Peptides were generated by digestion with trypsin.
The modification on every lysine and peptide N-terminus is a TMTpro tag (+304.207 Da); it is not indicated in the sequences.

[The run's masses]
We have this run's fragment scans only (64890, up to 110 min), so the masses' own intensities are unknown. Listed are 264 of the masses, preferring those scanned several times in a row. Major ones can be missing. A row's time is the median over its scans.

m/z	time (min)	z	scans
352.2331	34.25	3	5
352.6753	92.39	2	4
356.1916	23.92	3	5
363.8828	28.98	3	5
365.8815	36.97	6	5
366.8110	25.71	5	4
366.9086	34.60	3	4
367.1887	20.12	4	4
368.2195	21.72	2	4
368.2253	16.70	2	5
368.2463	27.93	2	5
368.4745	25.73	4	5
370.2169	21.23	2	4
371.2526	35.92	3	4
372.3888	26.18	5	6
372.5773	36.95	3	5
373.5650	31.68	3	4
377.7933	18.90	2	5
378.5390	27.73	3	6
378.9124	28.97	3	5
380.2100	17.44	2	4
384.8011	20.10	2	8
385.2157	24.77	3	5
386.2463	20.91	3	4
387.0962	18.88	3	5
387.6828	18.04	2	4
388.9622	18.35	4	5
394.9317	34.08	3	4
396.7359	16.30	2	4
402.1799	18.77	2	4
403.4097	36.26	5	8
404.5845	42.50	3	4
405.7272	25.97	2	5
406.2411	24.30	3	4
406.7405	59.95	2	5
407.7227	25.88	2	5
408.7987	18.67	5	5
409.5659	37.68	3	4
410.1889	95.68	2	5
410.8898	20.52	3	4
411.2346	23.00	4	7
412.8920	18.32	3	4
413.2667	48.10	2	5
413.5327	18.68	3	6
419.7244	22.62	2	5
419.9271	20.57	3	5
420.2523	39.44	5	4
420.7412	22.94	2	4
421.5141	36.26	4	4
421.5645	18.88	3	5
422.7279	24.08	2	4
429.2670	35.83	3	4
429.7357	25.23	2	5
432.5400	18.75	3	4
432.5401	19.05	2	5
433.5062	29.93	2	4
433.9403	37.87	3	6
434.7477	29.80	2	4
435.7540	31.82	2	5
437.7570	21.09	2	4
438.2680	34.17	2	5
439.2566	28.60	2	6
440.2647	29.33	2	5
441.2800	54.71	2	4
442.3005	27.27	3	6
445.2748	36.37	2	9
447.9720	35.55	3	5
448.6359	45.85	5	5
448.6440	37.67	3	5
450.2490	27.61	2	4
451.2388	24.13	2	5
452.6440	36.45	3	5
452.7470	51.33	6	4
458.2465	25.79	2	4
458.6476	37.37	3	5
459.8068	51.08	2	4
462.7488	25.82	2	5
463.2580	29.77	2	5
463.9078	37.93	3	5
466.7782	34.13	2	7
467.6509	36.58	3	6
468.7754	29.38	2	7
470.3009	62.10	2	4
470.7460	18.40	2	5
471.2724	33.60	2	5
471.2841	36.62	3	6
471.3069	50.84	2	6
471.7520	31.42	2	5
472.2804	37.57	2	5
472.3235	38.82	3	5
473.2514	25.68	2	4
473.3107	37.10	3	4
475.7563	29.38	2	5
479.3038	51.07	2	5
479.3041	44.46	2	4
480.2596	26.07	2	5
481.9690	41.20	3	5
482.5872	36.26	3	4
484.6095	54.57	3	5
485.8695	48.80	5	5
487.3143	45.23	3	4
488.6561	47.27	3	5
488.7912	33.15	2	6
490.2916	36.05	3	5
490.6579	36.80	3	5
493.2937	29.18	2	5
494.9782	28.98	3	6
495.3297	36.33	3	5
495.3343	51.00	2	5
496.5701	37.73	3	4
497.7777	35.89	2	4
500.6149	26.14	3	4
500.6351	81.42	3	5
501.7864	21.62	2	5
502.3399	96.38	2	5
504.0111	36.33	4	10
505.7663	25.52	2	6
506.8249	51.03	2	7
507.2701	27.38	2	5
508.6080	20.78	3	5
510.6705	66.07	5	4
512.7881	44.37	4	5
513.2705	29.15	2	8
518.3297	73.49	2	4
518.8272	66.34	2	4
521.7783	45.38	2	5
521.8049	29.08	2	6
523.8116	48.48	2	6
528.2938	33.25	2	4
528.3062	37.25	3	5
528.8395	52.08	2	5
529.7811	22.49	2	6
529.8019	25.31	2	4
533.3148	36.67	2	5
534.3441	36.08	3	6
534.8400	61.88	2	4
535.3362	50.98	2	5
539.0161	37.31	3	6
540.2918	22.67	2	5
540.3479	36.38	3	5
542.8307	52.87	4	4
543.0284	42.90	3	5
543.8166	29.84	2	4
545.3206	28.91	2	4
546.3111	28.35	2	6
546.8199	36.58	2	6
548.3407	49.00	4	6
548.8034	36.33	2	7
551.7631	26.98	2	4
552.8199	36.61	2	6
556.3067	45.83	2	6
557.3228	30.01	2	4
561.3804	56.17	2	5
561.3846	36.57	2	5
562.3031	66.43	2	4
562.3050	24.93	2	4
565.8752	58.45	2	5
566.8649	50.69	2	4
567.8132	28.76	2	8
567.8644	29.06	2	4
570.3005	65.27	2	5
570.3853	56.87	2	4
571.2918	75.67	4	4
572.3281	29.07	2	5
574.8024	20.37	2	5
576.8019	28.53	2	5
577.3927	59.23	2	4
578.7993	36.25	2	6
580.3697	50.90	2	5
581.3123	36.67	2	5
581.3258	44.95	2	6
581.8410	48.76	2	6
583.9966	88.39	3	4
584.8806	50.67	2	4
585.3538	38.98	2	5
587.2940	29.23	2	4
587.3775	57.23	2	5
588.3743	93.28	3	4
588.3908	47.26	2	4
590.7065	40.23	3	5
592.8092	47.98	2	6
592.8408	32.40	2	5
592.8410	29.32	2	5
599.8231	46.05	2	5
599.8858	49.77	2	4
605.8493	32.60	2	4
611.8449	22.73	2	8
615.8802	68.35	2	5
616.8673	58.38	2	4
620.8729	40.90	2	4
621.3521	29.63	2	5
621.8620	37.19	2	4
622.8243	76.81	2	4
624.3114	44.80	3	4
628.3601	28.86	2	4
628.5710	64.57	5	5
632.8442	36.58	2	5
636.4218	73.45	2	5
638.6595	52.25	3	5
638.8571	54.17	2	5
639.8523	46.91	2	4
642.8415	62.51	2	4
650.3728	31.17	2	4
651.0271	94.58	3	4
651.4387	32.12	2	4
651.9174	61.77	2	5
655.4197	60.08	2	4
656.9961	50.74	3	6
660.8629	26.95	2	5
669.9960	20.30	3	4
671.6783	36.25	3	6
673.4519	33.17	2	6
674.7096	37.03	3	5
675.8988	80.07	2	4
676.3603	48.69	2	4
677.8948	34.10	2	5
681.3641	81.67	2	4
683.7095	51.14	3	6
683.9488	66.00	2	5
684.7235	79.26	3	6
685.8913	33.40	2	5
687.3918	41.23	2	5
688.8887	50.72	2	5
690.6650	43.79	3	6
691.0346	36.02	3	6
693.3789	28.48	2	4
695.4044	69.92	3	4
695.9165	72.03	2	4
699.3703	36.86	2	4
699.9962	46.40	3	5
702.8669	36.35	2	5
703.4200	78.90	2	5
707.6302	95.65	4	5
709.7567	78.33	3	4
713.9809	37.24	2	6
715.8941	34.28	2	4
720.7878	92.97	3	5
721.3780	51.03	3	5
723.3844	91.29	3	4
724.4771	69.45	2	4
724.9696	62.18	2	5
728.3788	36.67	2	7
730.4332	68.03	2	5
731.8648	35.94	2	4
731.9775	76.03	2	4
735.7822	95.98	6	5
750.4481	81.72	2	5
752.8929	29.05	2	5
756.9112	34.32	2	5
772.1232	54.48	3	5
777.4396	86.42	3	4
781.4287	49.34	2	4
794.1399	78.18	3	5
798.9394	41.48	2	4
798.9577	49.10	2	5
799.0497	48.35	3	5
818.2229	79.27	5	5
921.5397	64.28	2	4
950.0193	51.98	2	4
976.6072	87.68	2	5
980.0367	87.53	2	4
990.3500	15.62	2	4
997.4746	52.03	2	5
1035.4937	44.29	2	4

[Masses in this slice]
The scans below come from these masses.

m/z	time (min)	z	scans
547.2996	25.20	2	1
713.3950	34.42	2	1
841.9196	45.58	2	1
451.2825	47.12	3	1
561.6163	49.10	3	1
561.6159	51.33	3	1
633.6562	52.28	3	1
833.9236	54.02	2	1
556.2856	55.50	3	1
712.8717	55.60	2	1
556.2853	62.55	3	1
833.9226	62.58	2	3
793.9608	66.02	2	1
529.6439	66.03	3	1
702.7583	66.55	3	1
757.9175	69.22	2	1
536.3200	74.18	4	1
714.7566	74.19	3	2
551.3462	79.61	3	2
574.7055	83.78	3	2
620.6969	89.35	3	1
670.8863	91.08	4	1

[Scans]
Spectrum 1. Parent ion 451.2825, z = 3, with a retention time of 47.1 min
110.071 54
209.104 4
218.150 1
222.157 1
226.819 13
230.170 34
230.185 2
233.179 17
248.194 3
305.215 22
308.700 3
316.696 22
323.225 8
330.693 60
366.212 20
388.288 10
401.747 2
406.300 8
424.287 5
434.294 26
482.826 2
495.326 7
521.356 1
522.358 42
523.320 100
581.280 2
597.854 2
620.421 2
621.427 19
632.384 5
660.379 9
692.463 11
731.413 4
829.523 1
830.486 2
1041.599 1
Ions assigned:
110.071 immonium H
209.104 int. AH
305.215 intact tag
330.693 b3++
366.212 b4++
424.287 a1
434.294 y1-NH3
495.326 a2
522.358 y2
523.320 b2
621.427 y3
632.384 a3
660.379 b3
692.463 y4
731.413 b4
829.523 y5
830.486 b5
Match: FAHAVAK (confidence 95%)

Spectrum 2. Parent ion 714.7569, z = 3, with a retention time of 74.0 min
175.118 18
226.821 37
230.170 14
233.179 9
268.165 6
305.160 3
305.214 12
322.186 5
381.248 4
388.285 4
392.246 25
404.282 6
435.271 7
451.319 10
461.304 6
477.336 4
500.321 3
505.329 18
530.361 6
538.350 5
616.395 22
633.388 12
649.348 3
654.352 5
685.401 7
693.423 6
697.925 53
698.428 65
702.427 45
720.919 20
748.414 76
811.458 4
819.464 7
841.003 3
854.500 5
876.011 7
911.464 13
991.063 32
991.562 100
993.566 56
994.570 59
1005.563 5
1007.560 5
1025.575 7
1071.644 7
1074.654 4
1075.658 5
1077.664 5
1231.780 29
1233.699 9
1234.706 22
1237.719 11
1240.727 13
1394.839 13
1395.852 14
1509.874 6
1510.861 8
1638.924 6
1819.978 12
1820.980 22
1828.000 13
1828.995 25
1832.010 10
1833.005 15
Ions assigned:
175.118 y1
268.165 int. PGI
305.160 y2-NH3
305.214 intact tag
322.186 y2
381.248 int. PGIL
392.246 b1
435.271 y3
477.336 a2
505.329 b2
616.395 y8++
633.388 b3
685.401 y6-NH3
693.423 int. YPK
697.925 y9++
698.428 y9++ isotope
702.427 y6
720.919 b7++
748.414 b4
819.464 y11++
854.500 b10++
876.011 y12++
1231.780 y8
1394.839 y9
1395.852 y9 isotope
1509.874 y10
Match: SIQDYPKPGILFR (confidence 99%)

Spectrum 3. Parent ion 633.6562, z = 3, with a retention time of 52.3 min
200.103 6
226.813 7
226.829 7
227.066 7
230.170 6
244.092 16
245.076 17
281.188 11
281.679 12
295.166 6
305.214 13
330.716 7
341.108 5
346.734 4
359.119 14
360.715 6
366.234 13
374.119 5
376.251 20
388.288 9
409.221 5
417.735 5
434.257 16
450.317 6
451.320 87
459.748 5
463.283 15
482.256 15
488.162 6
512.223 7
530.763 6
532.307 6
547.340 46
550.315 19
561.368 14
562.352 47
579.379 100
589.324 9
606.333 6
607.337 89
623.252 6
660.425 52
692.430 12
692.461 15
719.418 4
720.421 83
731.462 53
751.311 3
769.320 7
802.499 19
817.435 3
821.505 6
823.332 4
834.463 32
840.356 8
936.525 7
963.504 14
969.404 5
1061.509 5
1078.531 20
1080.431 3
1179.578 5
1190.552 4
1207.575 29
Ions assigned:
305.214 intact tag
434.257 b1
512.223 y4
547.340 b2
623.252 y5-NH3
660.425 b3
731.462 b4
751.311 y6-H2O
769.320 y6
802.499 b5
823.332 y7-NH3
840.356 y7
969.404 y8
1080.431 y9-NH3
Match: ELLAAQEAEQNNQH (confidence 99%)
Apparently also in the isolation window: ASSGLNEDEIQK, 3+, precursor 633.68. Ions: y1 451.320, b2 463.283, b3 550.315, y2 579.379, b4 607.337, y3 692.461, b5 720.421, y4 821.505, b6 834.463, y5 936.525, b7 963.504, b8 1078.531, b9 1207.575

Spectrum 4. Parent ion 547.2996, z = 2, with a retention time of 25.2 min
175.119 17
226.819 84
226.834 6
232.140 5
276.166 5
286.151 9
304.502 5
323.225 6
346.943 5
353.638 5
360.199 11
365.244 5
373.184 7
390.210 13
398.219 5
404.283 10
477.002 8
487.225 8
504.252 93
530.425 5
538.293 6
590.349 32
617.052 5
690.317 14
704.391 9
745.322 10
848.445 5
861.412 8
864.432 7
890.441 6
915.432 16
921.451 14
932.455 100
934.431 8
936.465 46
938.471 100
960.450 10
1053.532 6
Ions assigned:
175.119 y1
373.184 y3-NH3
390.210 y3
404.283 b1
487.225 y4-NH3
504.252 y4
538.293 parent-H2O++
590.349 b3
690.317 y6
704.391 b4
Match: VGENQSR (confidence 30%) / other (confidence 70%)

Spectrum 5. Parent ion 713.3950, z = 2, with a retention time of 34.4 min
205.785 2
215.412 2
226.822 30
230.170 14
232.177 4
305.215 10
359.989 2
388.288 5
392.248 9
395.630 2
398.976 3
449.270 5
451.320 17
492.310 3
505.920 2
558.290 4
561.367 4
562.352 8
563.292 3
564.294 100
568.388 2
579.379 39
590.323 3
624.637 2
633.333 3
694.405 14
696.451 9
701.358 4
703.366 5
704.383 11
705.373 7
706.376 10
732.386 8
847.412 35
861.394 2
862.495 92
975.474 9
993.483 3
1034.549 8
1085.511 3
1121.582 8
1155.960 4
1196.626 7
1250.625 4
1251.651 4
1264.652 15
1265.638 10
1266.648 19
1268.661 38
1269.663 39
Ions assigned:
305.215 intact tag
392.248 b1
449.270 b2
451.320 y1
561.367 y2-H2O
562.352 y2-NH3
564.294 b3
579.379 y2
694.405 y3
704.383 parent-H2O++
732.386 b5
847.412 b6
862.495 y5
975.474 b7
1034.549 y7
Match: SGDPADQK (confidence 99%)

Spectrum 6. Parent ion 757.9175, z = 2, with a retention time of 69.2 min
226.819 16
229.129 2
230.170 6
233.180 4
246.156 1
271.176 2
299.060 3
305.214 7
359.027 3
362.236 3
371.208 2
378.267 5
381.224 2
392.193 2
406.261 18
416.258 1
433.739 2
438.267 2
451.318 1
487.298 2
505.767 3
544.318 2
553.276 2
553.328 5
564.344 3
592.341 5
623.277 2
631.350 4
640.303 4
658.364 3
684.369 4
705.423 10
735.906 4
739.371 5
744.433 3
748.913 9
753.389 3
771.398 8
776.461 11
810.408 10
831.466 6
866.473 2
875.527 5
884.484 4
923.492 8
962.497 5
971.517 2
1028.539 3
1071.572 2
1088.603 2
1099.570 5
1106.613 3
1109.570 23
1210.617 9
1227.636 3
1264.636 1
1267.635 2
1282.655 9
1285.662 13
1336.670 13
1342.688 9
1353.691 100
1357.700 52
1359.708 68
Ions assigned:
271.176 y2-NH3
305.214 intact tag
378.267 a1
406.261 b1
416.258 y3
487.298 y4
544.318 y5
553.328 b2
631.350 y6
684.369 b3
744.433 y7
748.913 parent-H2O++
753.389 b4-H2O
771.398 b4
831.466 y8
866.473 b5-H2O
884.484 b5
962.497 y9
971.517 b6
1028.539 b7
1071.572 a8
1099.570 b8
1109.570 y10
1210.617 b9-NH3
1227.636 b9
Match: TFMSISGAQIR (confidence 99%)

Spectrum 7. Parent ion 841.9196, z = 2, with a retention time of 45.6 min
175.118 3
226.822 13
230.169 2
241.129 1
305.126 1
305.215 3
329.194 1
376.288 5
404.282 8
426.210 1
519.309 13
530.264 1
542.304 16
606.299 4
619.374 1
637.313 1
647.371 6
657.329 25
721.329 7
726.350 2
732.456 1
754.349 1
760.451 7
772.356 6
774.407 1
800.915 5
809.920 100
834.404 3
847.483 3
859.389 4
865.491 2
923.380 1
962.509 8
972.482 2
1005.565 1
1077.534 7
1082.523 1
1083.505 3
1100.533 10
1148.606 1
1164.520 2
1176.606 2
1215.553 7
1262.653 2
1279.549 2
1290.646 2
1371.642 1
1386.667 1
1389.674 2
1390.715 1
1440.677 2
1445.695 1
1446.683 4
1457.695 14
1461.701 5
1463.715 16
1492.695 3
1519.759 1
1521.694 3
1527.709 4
Ions assigned:
175.118 y1
305.126 y2-NH3
305.215 intact tag
329.194 y3-CH4SO
376.288 a1
404.282 b1
519.309 b2
542.304 y5-CH4SO
606.299 y5
619.374 a3
647.371 b3
657.329 y6-CH4SO
721.329 y6
732.456 a4
760.451 b4
772.356 y7-CH4SO
809.920 parent-CH4SO++
847.483 b5
859.389 y8-CH4SO
923.380 y8
962.509 b6
1077.534 b7
1100.533 y10-CH4SO
1148.606 a8
1164.520 y10
1176.606 b8
1215.553 y11-CH4SO
1262.653 a9
1279.549 y11
1290.646 b9
Match: VDQLSN(deam)DVNAM(ox)R (confidence 99%)

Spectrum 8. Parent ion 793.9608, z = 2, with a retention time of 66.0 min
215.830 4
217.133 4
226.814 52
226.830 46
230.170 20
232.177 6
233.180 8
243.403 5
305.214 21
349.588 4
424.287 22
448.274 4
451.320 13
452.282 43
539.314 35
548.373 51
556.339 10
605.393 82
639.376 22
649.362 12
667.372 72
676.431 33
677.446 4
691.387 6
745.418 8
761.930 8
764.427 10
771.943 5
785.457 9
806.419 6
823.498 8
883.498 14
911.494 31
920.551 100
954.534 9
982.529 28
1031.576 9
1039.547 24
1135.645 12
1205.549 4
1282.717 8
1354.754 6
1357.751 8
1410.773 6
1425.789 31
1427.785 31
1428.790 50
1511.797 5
Ions assigned:
305.214 intact tag
424.287 a1
451.320 y1
452.282 b1
539.314 b2
548.373 y2
605.393 y3
639.376 a3
649.362 b3-H2O
667.372 b3
676.431 y4
764.427 b4
823.498 y5
883.498 a5
911.494 b5
920.551 y6
954.534 a6
982.529 b6
1031.576 y7-NH3
1039.547 b7
1135.645 y8
Match: FSQPFAGPK (confidence 99%)

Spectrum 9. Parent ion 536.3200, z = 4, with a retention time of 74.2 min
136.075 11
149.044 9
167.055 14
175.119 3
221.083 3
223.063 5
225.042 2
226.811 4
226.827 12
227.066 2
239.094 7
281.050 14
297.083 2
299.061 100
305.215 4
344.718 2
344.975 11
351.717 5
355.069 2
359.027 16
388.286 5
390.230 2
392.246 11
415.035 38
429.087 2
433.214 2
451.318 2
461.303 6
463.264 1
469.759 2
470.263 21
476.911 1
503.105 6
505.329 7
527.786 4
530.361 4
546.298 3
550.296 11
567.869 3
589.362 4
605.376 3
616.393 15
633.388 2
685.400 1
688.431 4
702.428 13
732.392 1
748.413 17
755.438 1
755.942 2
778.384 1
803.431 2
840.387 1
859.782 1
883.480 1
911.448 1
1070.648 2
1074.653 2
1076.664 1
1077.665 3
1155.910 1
The same neutral mass as scan 2, at another charge and at about the same time. Shared peaks include that scan's b1, b2, b3, b4, y1, y6 and y8++.
Ions assigned:
136.075 immonium Y
175.119 y1
305.215 intact tag
351.717 y6++
392.246 b1
505.329 b2
567.869 y7++
605.376 y5
616.393 y8++
633.388 b3
685.400 y6-NH3
702.428 y6
748.413 b4
755.438 y10++
755.942 y10++ isotope
Match: SIQDYPKPGILFR (confidence 99%)

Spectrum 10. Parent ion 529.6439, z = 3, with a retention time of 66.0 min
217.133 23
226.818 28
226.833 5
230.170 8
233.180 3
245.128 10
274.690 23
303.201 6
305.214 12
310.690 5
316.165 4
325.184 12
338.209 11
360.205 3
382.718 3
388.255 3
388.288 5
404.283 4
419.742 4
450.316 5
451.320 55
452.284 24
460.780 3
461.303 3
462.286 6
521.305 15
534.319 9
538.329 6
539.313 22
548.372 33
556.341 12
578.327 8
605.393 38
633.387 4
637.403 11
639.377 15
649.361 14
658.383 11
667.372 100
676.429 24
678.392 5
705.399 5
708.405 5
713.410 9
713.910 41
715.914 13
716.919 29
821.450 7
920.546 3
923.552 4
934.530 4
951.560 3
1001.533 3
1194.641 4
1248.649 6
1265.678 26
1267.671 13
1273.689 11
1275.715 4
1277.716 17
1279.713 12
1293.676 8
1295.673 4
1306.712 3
Same neutral mass as scan 8, in a different charge state and at about the same time. The peaks in common include scan 8's b1, b2, b3, y1, y2, y3, y4 and y6.
Ions assigned:
217.133 int. PF-CO
245.128 int. PF
274.690 y2++
303.201 y3++
305.214 intact tag
316.165 int. PFA
451.320 y1
452.284 b1
460.780 y6++
521.305 b2-H2O
539.313 b2
548.372 y2
605.393 y3
639.377 a3
649.361 b3-H2O
667.372 b3
676.429 y4
920.546 y6
Match: FSQPFAGPK (confidence 99%)

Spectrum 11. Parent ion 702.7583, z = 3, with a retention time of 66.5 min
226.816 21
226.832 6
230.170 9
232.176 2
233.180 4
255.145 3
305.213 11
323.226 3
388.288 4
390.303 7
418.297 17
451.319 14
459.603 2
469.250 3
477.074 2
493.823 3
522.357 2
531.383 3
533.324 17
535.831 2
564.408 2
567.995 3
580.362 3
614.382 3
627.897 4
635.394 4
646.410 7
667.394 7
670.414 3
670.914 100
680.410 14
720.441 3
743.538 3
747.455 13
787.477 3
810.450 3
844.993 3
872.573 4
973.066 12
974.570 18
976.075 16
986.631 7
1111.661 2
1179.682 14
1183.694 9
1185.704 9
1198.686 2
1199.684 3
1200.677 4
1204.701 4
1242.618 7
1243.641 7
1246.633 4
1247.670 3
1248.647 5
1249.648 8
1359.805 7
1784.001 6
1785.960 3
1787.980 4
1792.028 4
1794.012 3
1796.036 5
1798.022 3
Ions assigned:
305.213 intact tag
390.303 a1
418.297 b1
451.319 y1
533.324 b2
580.362 y2
646.410 b3
667.394 y3
680.410 y6++
720.441 b7++
747.455 b4
787.477 y8++
844.993 y9++
1359.805 y6
Match: LDLTPYKSEK (confidence 99%)

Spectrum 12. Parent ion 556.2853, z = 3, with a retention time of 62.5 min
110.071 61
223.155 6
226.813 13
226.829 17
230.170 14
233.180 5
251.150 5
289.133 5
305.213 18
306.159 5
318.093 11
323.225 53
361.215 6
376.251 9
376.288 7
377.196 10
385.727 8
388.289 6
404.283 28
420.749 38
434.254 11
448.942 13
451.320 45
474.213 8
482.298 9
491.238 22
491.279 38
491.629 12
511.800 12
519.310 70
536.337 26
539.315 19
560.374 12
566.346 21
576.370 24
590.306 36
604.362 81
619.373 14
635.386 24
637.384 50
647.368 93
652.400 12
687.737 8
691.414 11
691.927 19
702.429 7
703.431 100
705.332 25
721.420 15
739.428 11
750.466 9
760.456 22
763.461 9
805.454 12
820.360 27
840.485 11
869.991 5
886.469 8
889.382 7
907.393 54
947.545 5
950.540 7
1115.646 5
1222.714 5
Against scan 7, the neutral mass is about 15.99 Da lighter. Recurring here: that scan's b1, b2, b3 and b4. Shifted by that mass: that scan's y5 to 590.306, y6 to 705.332, y8 to 907.393.
Ions assigned:
289.133 y2-NH3
305.213 intact tag
306.159 y2
318.093 int. SN(deam)D
376.288 a1
377.196 y3
404.283 b1
474.213 y4-NH3
491.238 y4
519.310 b2
590.306 y5
619.373 a3
647.368 b3
705.332 y6
760.456 b4
820.360 y7
889.382 y8-H2O
907.393 y8
Match: VDQLSN(deam)DVNAMR (confidence 99%)

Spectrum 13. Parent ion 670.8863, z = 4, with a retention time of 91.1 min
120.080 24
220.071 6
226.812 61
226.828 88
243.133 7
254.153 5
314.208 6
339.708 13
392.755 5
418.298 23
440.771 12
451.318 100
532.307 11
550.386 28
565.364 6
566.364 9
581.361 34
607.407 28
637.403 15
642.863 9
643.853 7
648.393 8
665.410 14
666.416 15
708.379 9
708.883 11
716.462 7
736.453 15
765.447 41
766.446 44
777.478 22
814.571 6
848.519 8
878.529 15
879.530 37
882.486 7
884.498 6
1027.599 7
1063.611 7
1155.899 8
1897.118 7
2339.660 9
Ions assigned:
418.298 b1
451.318 y1
550.386 y2
581.361 b2
607.407 y3
736.453 y4
777.478 b4
848.519 b5
1063.611 b7
Match: LYPVANTPAAMLELGVEGVK (confidence 90%)

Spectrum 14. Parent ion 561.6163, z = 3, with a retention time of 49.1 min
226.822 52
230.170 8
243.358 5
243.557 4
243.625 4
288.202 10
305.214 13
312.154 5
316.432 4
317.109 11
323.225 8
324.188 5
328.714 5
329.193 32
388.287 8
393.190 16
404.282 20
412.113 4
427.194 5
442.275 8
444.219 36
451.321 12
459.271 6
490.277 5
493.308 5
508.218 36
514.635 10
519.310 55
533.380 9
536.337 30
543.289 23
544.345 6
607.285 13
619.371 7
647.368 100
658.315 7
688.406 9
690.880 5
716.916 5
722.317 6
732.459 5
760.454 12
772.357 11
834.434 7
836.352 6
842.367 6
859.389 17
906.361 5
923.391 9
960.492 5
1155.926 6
Same neutral mass as scan 7, in a different charge state, but 4 min later. A modification may sit on another residue here, which would move the fragments between the two sites. The peaks in common include scan 7's b1, b2, b3, b4 and y8.
Ions assigned:
305.214 intact tag
317.109 int. SND
329.193 y3-CH4SO
393.190 y3
404.282 b1
444.219 y4-CH4SO
508.218 y4
519.310 b2
543.289 y5-CH4SO
607.285 y5
619.371 a3
647.368 b3
658.315 y6-CH4SO
722.317 y6
732.459 a4
760.454 b4
772.357 y7-CH4SO
836.352 y7
859.389 y8-CH4SO
906.361 y8-NH3
923.391 y8
Match: VDQLSNDVN(deam)AM(ox)R (confidence 99%)

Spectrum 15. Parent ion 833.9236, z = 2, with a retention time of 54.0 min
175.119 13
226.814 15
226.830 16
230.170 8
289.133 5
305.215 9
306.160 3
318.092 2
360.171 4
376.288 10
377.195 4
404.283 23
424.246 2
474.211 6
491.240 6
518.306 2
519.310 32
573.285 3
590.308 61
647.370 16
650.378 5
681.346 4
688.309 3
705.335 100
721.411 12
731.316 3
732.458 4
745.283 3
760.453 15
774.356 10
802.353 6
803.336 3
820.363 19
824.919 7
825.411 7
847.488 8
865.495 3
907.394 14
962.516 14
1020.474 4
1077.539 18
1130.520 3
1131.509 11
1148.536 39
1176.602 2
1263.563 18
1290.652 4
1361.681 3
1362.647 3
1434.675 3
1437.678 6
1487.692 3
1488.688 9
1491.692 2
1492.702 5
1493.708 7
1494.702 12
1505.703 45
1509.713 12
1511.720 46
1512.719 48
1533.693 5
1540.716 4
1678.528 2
The same neutral mass as scan 12, at another charge, but 9 min earlier. Recurring here: scan 12's b4, y2, y3, y4, y5, y6, y7 and y8.
Ions assigned:
175.119 y1
289.133 y2-NH3
305.215 intact tag
306.160 y2
318.092 int. SN(deam)D
360.171 y3-NH3
376.288 a1
377.195 y3
404.283 b1
474.211 y4-NH3
491.240 y4
519.310 b2
573.285 y5-NH3
590.308 y5
647.370 b3
688.309 y6-NH3
705.335 y6
732.458 a4
760.453 b4
802.353 y7-H2O
803.336 y7-NH3
820.363 y7
824.919 parent-H2O++
825.411 parent-NH3++
847.488 b5
907.394 y8
962.516 b6
1020.474 y9
1077.539 b7
1130.520 y10-H2O
1131.509 y10-NH3
1148.536 y10
1176.602 b8
1263.563 y11
1290.652 b9
1361.681 b10
Match: VDQLSN(deam)DVNAMR (confidence 99%)

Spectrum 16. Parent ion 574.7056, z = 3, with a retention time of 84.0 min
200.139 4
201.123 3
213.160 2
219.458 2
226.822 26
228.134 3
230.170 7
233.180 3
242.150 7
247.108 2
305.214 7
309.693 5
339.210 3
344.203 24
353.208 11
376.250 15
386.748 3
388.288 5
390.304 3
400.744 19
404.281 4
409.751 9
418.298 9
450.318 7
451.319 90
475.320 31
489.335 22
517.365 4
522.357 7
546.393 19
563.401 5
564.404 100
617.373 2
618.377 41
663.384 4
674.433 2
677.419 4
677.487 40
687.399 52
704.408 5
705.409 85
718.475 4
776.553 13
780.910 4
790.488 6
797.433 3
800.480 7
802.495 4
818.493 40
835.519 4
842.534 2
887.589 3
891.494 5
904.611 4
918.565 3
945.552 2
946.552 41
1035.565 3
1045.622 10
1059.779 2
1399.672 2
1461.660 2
Ions assigned:
200.139 int. QV-CO
201.123 int. SL
213.160 int. VI
228.134 int. QV
242.150 int. LQ
305.214 intact tag
376.250 b1
451.319 y1
489.335 b2
546.393 y2-H2O
564.404 y2
618.377 b3
677.419 a4
677.487 y3
687.399 b4-H2O
705.409 b4
776.553 y4
800.480 b5-H2O
818.493 b5
887.589 y5-NH3
904.611 y5
946.552 b6
1045.622 b7
Match: AIESLQVIIK (confidence 99%)

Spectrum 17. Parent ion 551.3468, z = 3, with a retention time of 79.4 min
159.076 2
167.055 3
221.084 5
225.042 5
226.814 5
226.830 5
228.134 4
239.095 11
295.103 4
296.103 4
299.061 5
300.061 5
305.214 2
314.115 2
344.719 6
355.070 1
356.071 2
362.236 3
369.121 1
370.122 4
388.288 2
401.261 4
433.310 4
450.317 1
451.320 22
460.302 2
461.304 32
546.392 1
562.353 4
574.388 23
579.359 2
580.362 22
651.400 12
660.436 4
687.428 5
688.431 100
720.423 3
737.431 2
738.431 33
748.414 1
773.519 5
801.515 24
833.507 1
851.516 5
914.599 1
Ions assigned:
159.076 int. SA
228.134 int. IN
305.214 intact tag
362.236 b1
433.310 a2
451.320 y1
461.304 b2
546.392 a3
562.353 y2-H2O
574.388 b3
580.362 y2
651.400 y3
660.436 a4
688.431 b4
720.423 y4-H2O
738.431 y4
773.519 a5
801.515 b5
833.507 y5-H2O
851.516 y5
914.599 b6
Match: GVINILSAEK (confidence 99%)

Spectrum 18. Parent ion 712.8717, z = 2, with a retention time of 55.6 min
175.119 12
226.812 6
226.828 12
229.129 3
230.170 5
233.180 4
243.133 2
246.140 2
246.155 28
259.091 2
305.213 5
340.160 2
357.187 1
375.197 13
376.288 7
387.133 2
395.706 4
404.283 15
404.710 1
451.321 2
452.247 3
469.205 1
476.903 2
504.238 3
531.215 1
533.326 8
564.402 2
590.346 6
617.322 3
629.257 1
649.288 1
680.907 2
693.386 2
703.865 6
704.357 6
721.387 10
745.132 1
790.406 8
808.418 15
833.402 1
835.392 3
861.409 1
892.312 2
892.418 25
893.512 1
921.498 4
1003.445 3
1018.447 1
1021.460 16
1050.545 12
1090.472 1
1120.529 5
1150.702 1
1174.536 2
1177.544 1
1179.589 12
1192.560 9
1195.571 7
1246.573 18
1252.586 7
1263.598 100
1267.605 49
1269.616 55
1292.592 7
Ions assigned:
175.119 y1
229.129 y2-NH3
246.155 y2
305.213 intact tag
357.187 y3-H2O
375.197 y3
376.288 a1
404.283 b1
504.238 y4
533.326 b2
590.346 b3
617.322 y5
703.865 parent-H2O++
704.357 y6
721.387 b4
790.406 b5-H2O
808.418 b5
835.392 y7
892.418 y8
893.512 a6
921.498 b6
1003.445 y9-H2O
1021.460 y9
1050.545 b7
1179.589 b8
Match: VEGMSLEEAR (confidence 99%)

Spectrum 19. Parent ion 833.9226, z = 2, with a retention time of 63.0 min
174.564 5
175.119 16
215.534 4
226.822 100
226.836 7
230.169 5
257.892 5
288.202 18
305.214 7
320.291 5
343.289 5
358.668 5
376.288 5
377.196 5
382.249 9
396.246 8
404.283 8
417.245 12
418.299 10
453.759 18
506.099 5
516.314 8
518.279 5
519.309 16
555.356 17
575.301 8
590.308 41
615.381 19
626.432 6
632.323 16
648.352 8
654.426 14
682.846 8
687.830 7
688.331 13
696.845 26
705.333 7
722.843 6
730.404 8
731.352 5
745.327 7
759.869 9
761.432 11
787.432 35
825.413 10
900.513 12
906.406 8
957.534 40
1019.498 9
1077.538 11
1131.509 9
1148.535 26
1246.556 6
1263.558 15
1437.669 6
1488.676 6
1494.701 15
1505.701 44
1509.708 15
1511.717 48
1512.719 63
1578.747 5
The same precursor as scan 15, but 9 min later. A modification may sit on another residue here, which would move the fragments between the two sites. Recurring here: that scan's b2, b7, y1, y3, y5, y6, y10 and y11.
Ions assigned:
175.119 y1
305.214 intact tag
376.288 a1
377.196 y3
404.283 b1
519.309 b2
590.308 y5
648.352 b3
705.333 y6
761.432 b4
825.413 parent-NH3++
906.406 y8
1019.498 y9
1077.538 b7
1131.509 y10-NH3
1148.535 y10
1263.558 y11
Match: VDQ(deam)LSNDVNAMR (confidence 99%)

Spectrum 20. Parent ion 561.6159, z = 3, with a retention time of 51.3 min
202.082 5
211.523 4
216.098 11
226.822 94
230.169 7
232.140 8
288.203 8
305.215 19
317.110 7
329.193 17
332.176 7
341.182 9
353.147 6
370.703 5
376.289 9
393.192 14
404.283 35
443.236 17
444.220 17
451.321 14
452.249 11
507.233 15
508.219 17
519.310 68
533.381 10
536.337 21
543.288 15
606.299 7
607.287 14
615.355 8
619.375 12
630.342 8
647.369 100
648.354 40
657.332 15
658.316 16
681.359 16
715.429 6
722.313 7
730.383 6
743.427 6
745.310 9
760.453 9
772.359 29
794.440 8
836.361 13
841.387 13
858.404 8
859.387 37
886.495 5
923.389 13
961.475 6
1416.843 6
Same precursor as scan 14, but 2 min later. Recurring here: that scan's b3, b4, y3, y4, y5, y6, y7 and y8.
Ions assigned:
305.215 intact tag
317.110 int. SND
329.193 y3-CH4SO
353.147 y6-NH3++
376.289 a1
393.192 y3
404.283 b1
444.220 y4-CH4SO
508.219 y4
519.310 b2
543.288 y5-CH4SO
607.287 y5
619.375 a3
630.342 b3-NH3
647.369 b3
658.316 y6-CH4SO
722.313 y6
743.427 b4-NH3
760.453 b4
772.359 y7-CH4SO
836.361 y7
859.387 y8-CH4SO
923.389 y8
Match: VDQLSNDVN(deam)AM(ox)R (confidence 98%)

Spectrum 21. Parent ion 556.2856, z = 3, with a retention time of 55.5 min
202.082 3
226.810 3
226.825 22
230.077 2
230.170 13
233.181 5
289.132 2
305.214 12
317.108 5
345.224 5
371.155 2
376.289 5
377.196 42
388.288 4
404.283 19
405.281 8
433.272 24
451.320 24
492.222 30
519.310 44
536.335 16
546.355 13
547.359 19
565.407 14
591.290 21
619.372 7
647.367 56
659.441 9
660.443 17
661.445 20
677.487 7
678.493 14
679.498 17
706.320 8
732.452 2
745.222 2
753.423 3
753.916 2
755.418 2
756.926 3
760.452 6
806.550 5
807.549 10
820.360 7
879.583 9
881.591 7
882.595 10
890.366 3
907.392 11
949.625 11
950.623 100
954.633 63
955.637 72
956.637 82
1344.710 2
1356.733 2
The same precursor as scan 12, but 7 min earlier. A modification may sit on another residue here, which would move the fragments between the two sites. The peaks in common include that scan's b1, b2, b3, b4, y3, y7 and y8.
Ions assigned:
289.132 y2-NH3
305.214 intact tag
317.108 int. SND
376.289 a1
377.196 y3
404.283 b1
492.222 y4
519.310 b2
591.290 y5
619.372 a3
647.367 b3
706.320 y6
732.452 a4
760.452 b4
820.360 y7
890.366 y8-NH3
907.392 y8
Match: VDQLSNDVN(deam)AMR (confidence 99%)

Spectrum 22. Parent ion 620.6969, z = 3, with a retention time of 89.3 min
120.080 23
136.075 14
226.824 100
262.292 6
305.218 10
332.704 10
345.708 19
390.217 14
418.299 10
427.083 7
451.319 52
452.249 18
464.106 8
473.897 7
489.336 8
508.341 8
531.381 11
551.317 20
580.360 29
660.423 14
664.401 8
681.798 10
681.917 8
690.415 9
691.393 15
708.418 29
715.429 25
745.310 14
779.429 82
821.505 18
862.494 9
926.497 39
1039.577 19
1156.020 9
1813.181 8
Ions assigned:
120.080 immonium F
345.708 y3-H2O++
451.319 y1
452.249 b1
551.317 b2
580.360 y2
664.401 b3
690.415 y3-H2O
691.393 y3-NH3
708.418 y3
715.429 b4-CH4SO
779.429 b4
821.505 y4
862.494 b5-CH4SO
926.497 b5
1039.577 b6
Match: M(ox)VLDFLLQEK (confidence 99%)

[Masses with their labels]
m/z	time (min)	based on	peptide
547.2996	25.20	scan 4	VGENQSR (only a guess)
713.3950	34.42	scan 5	SGDPADQK
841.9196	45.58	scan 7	VDQLSN(deam)DVNAM(ox)R
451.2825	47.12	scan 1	FAHAVAK
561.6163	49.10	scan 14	VDQLSNDVN(deam)AM(ox)R
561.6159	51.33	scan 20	VDQLSNDVN(deam)AM(ox)R
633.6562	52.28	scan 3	ELLAAQEAEQNNQH
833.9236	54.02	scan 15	VDQLSN(deam)DVNAMR
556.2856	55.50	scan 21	VDQLSNDVN(deam)AMR
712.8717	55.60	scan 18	VEGMSLEEAR
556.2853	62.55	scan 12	VDQLSN(deam)DVNAMR
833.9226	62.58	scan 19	VDQ(deam)LSNDVNAMR
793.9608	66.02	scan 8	FSQPFAGPK
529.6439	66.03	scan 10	FSQPFAGPK
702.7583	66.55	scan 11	LDLTPYKSEK
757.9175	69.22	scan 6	TFMSISGAQIR
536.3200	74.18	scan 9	SIQDYPKPGILFR
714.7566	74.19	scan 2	SIQDYPKPGILFR
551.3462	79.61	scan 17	GVINILSAEK
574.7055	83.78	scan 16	AIESLQVIIK
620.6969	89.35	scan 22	M(ox)VLDFLLQEK
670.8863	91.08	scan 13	LYPVANTPAAMLELGVEGVK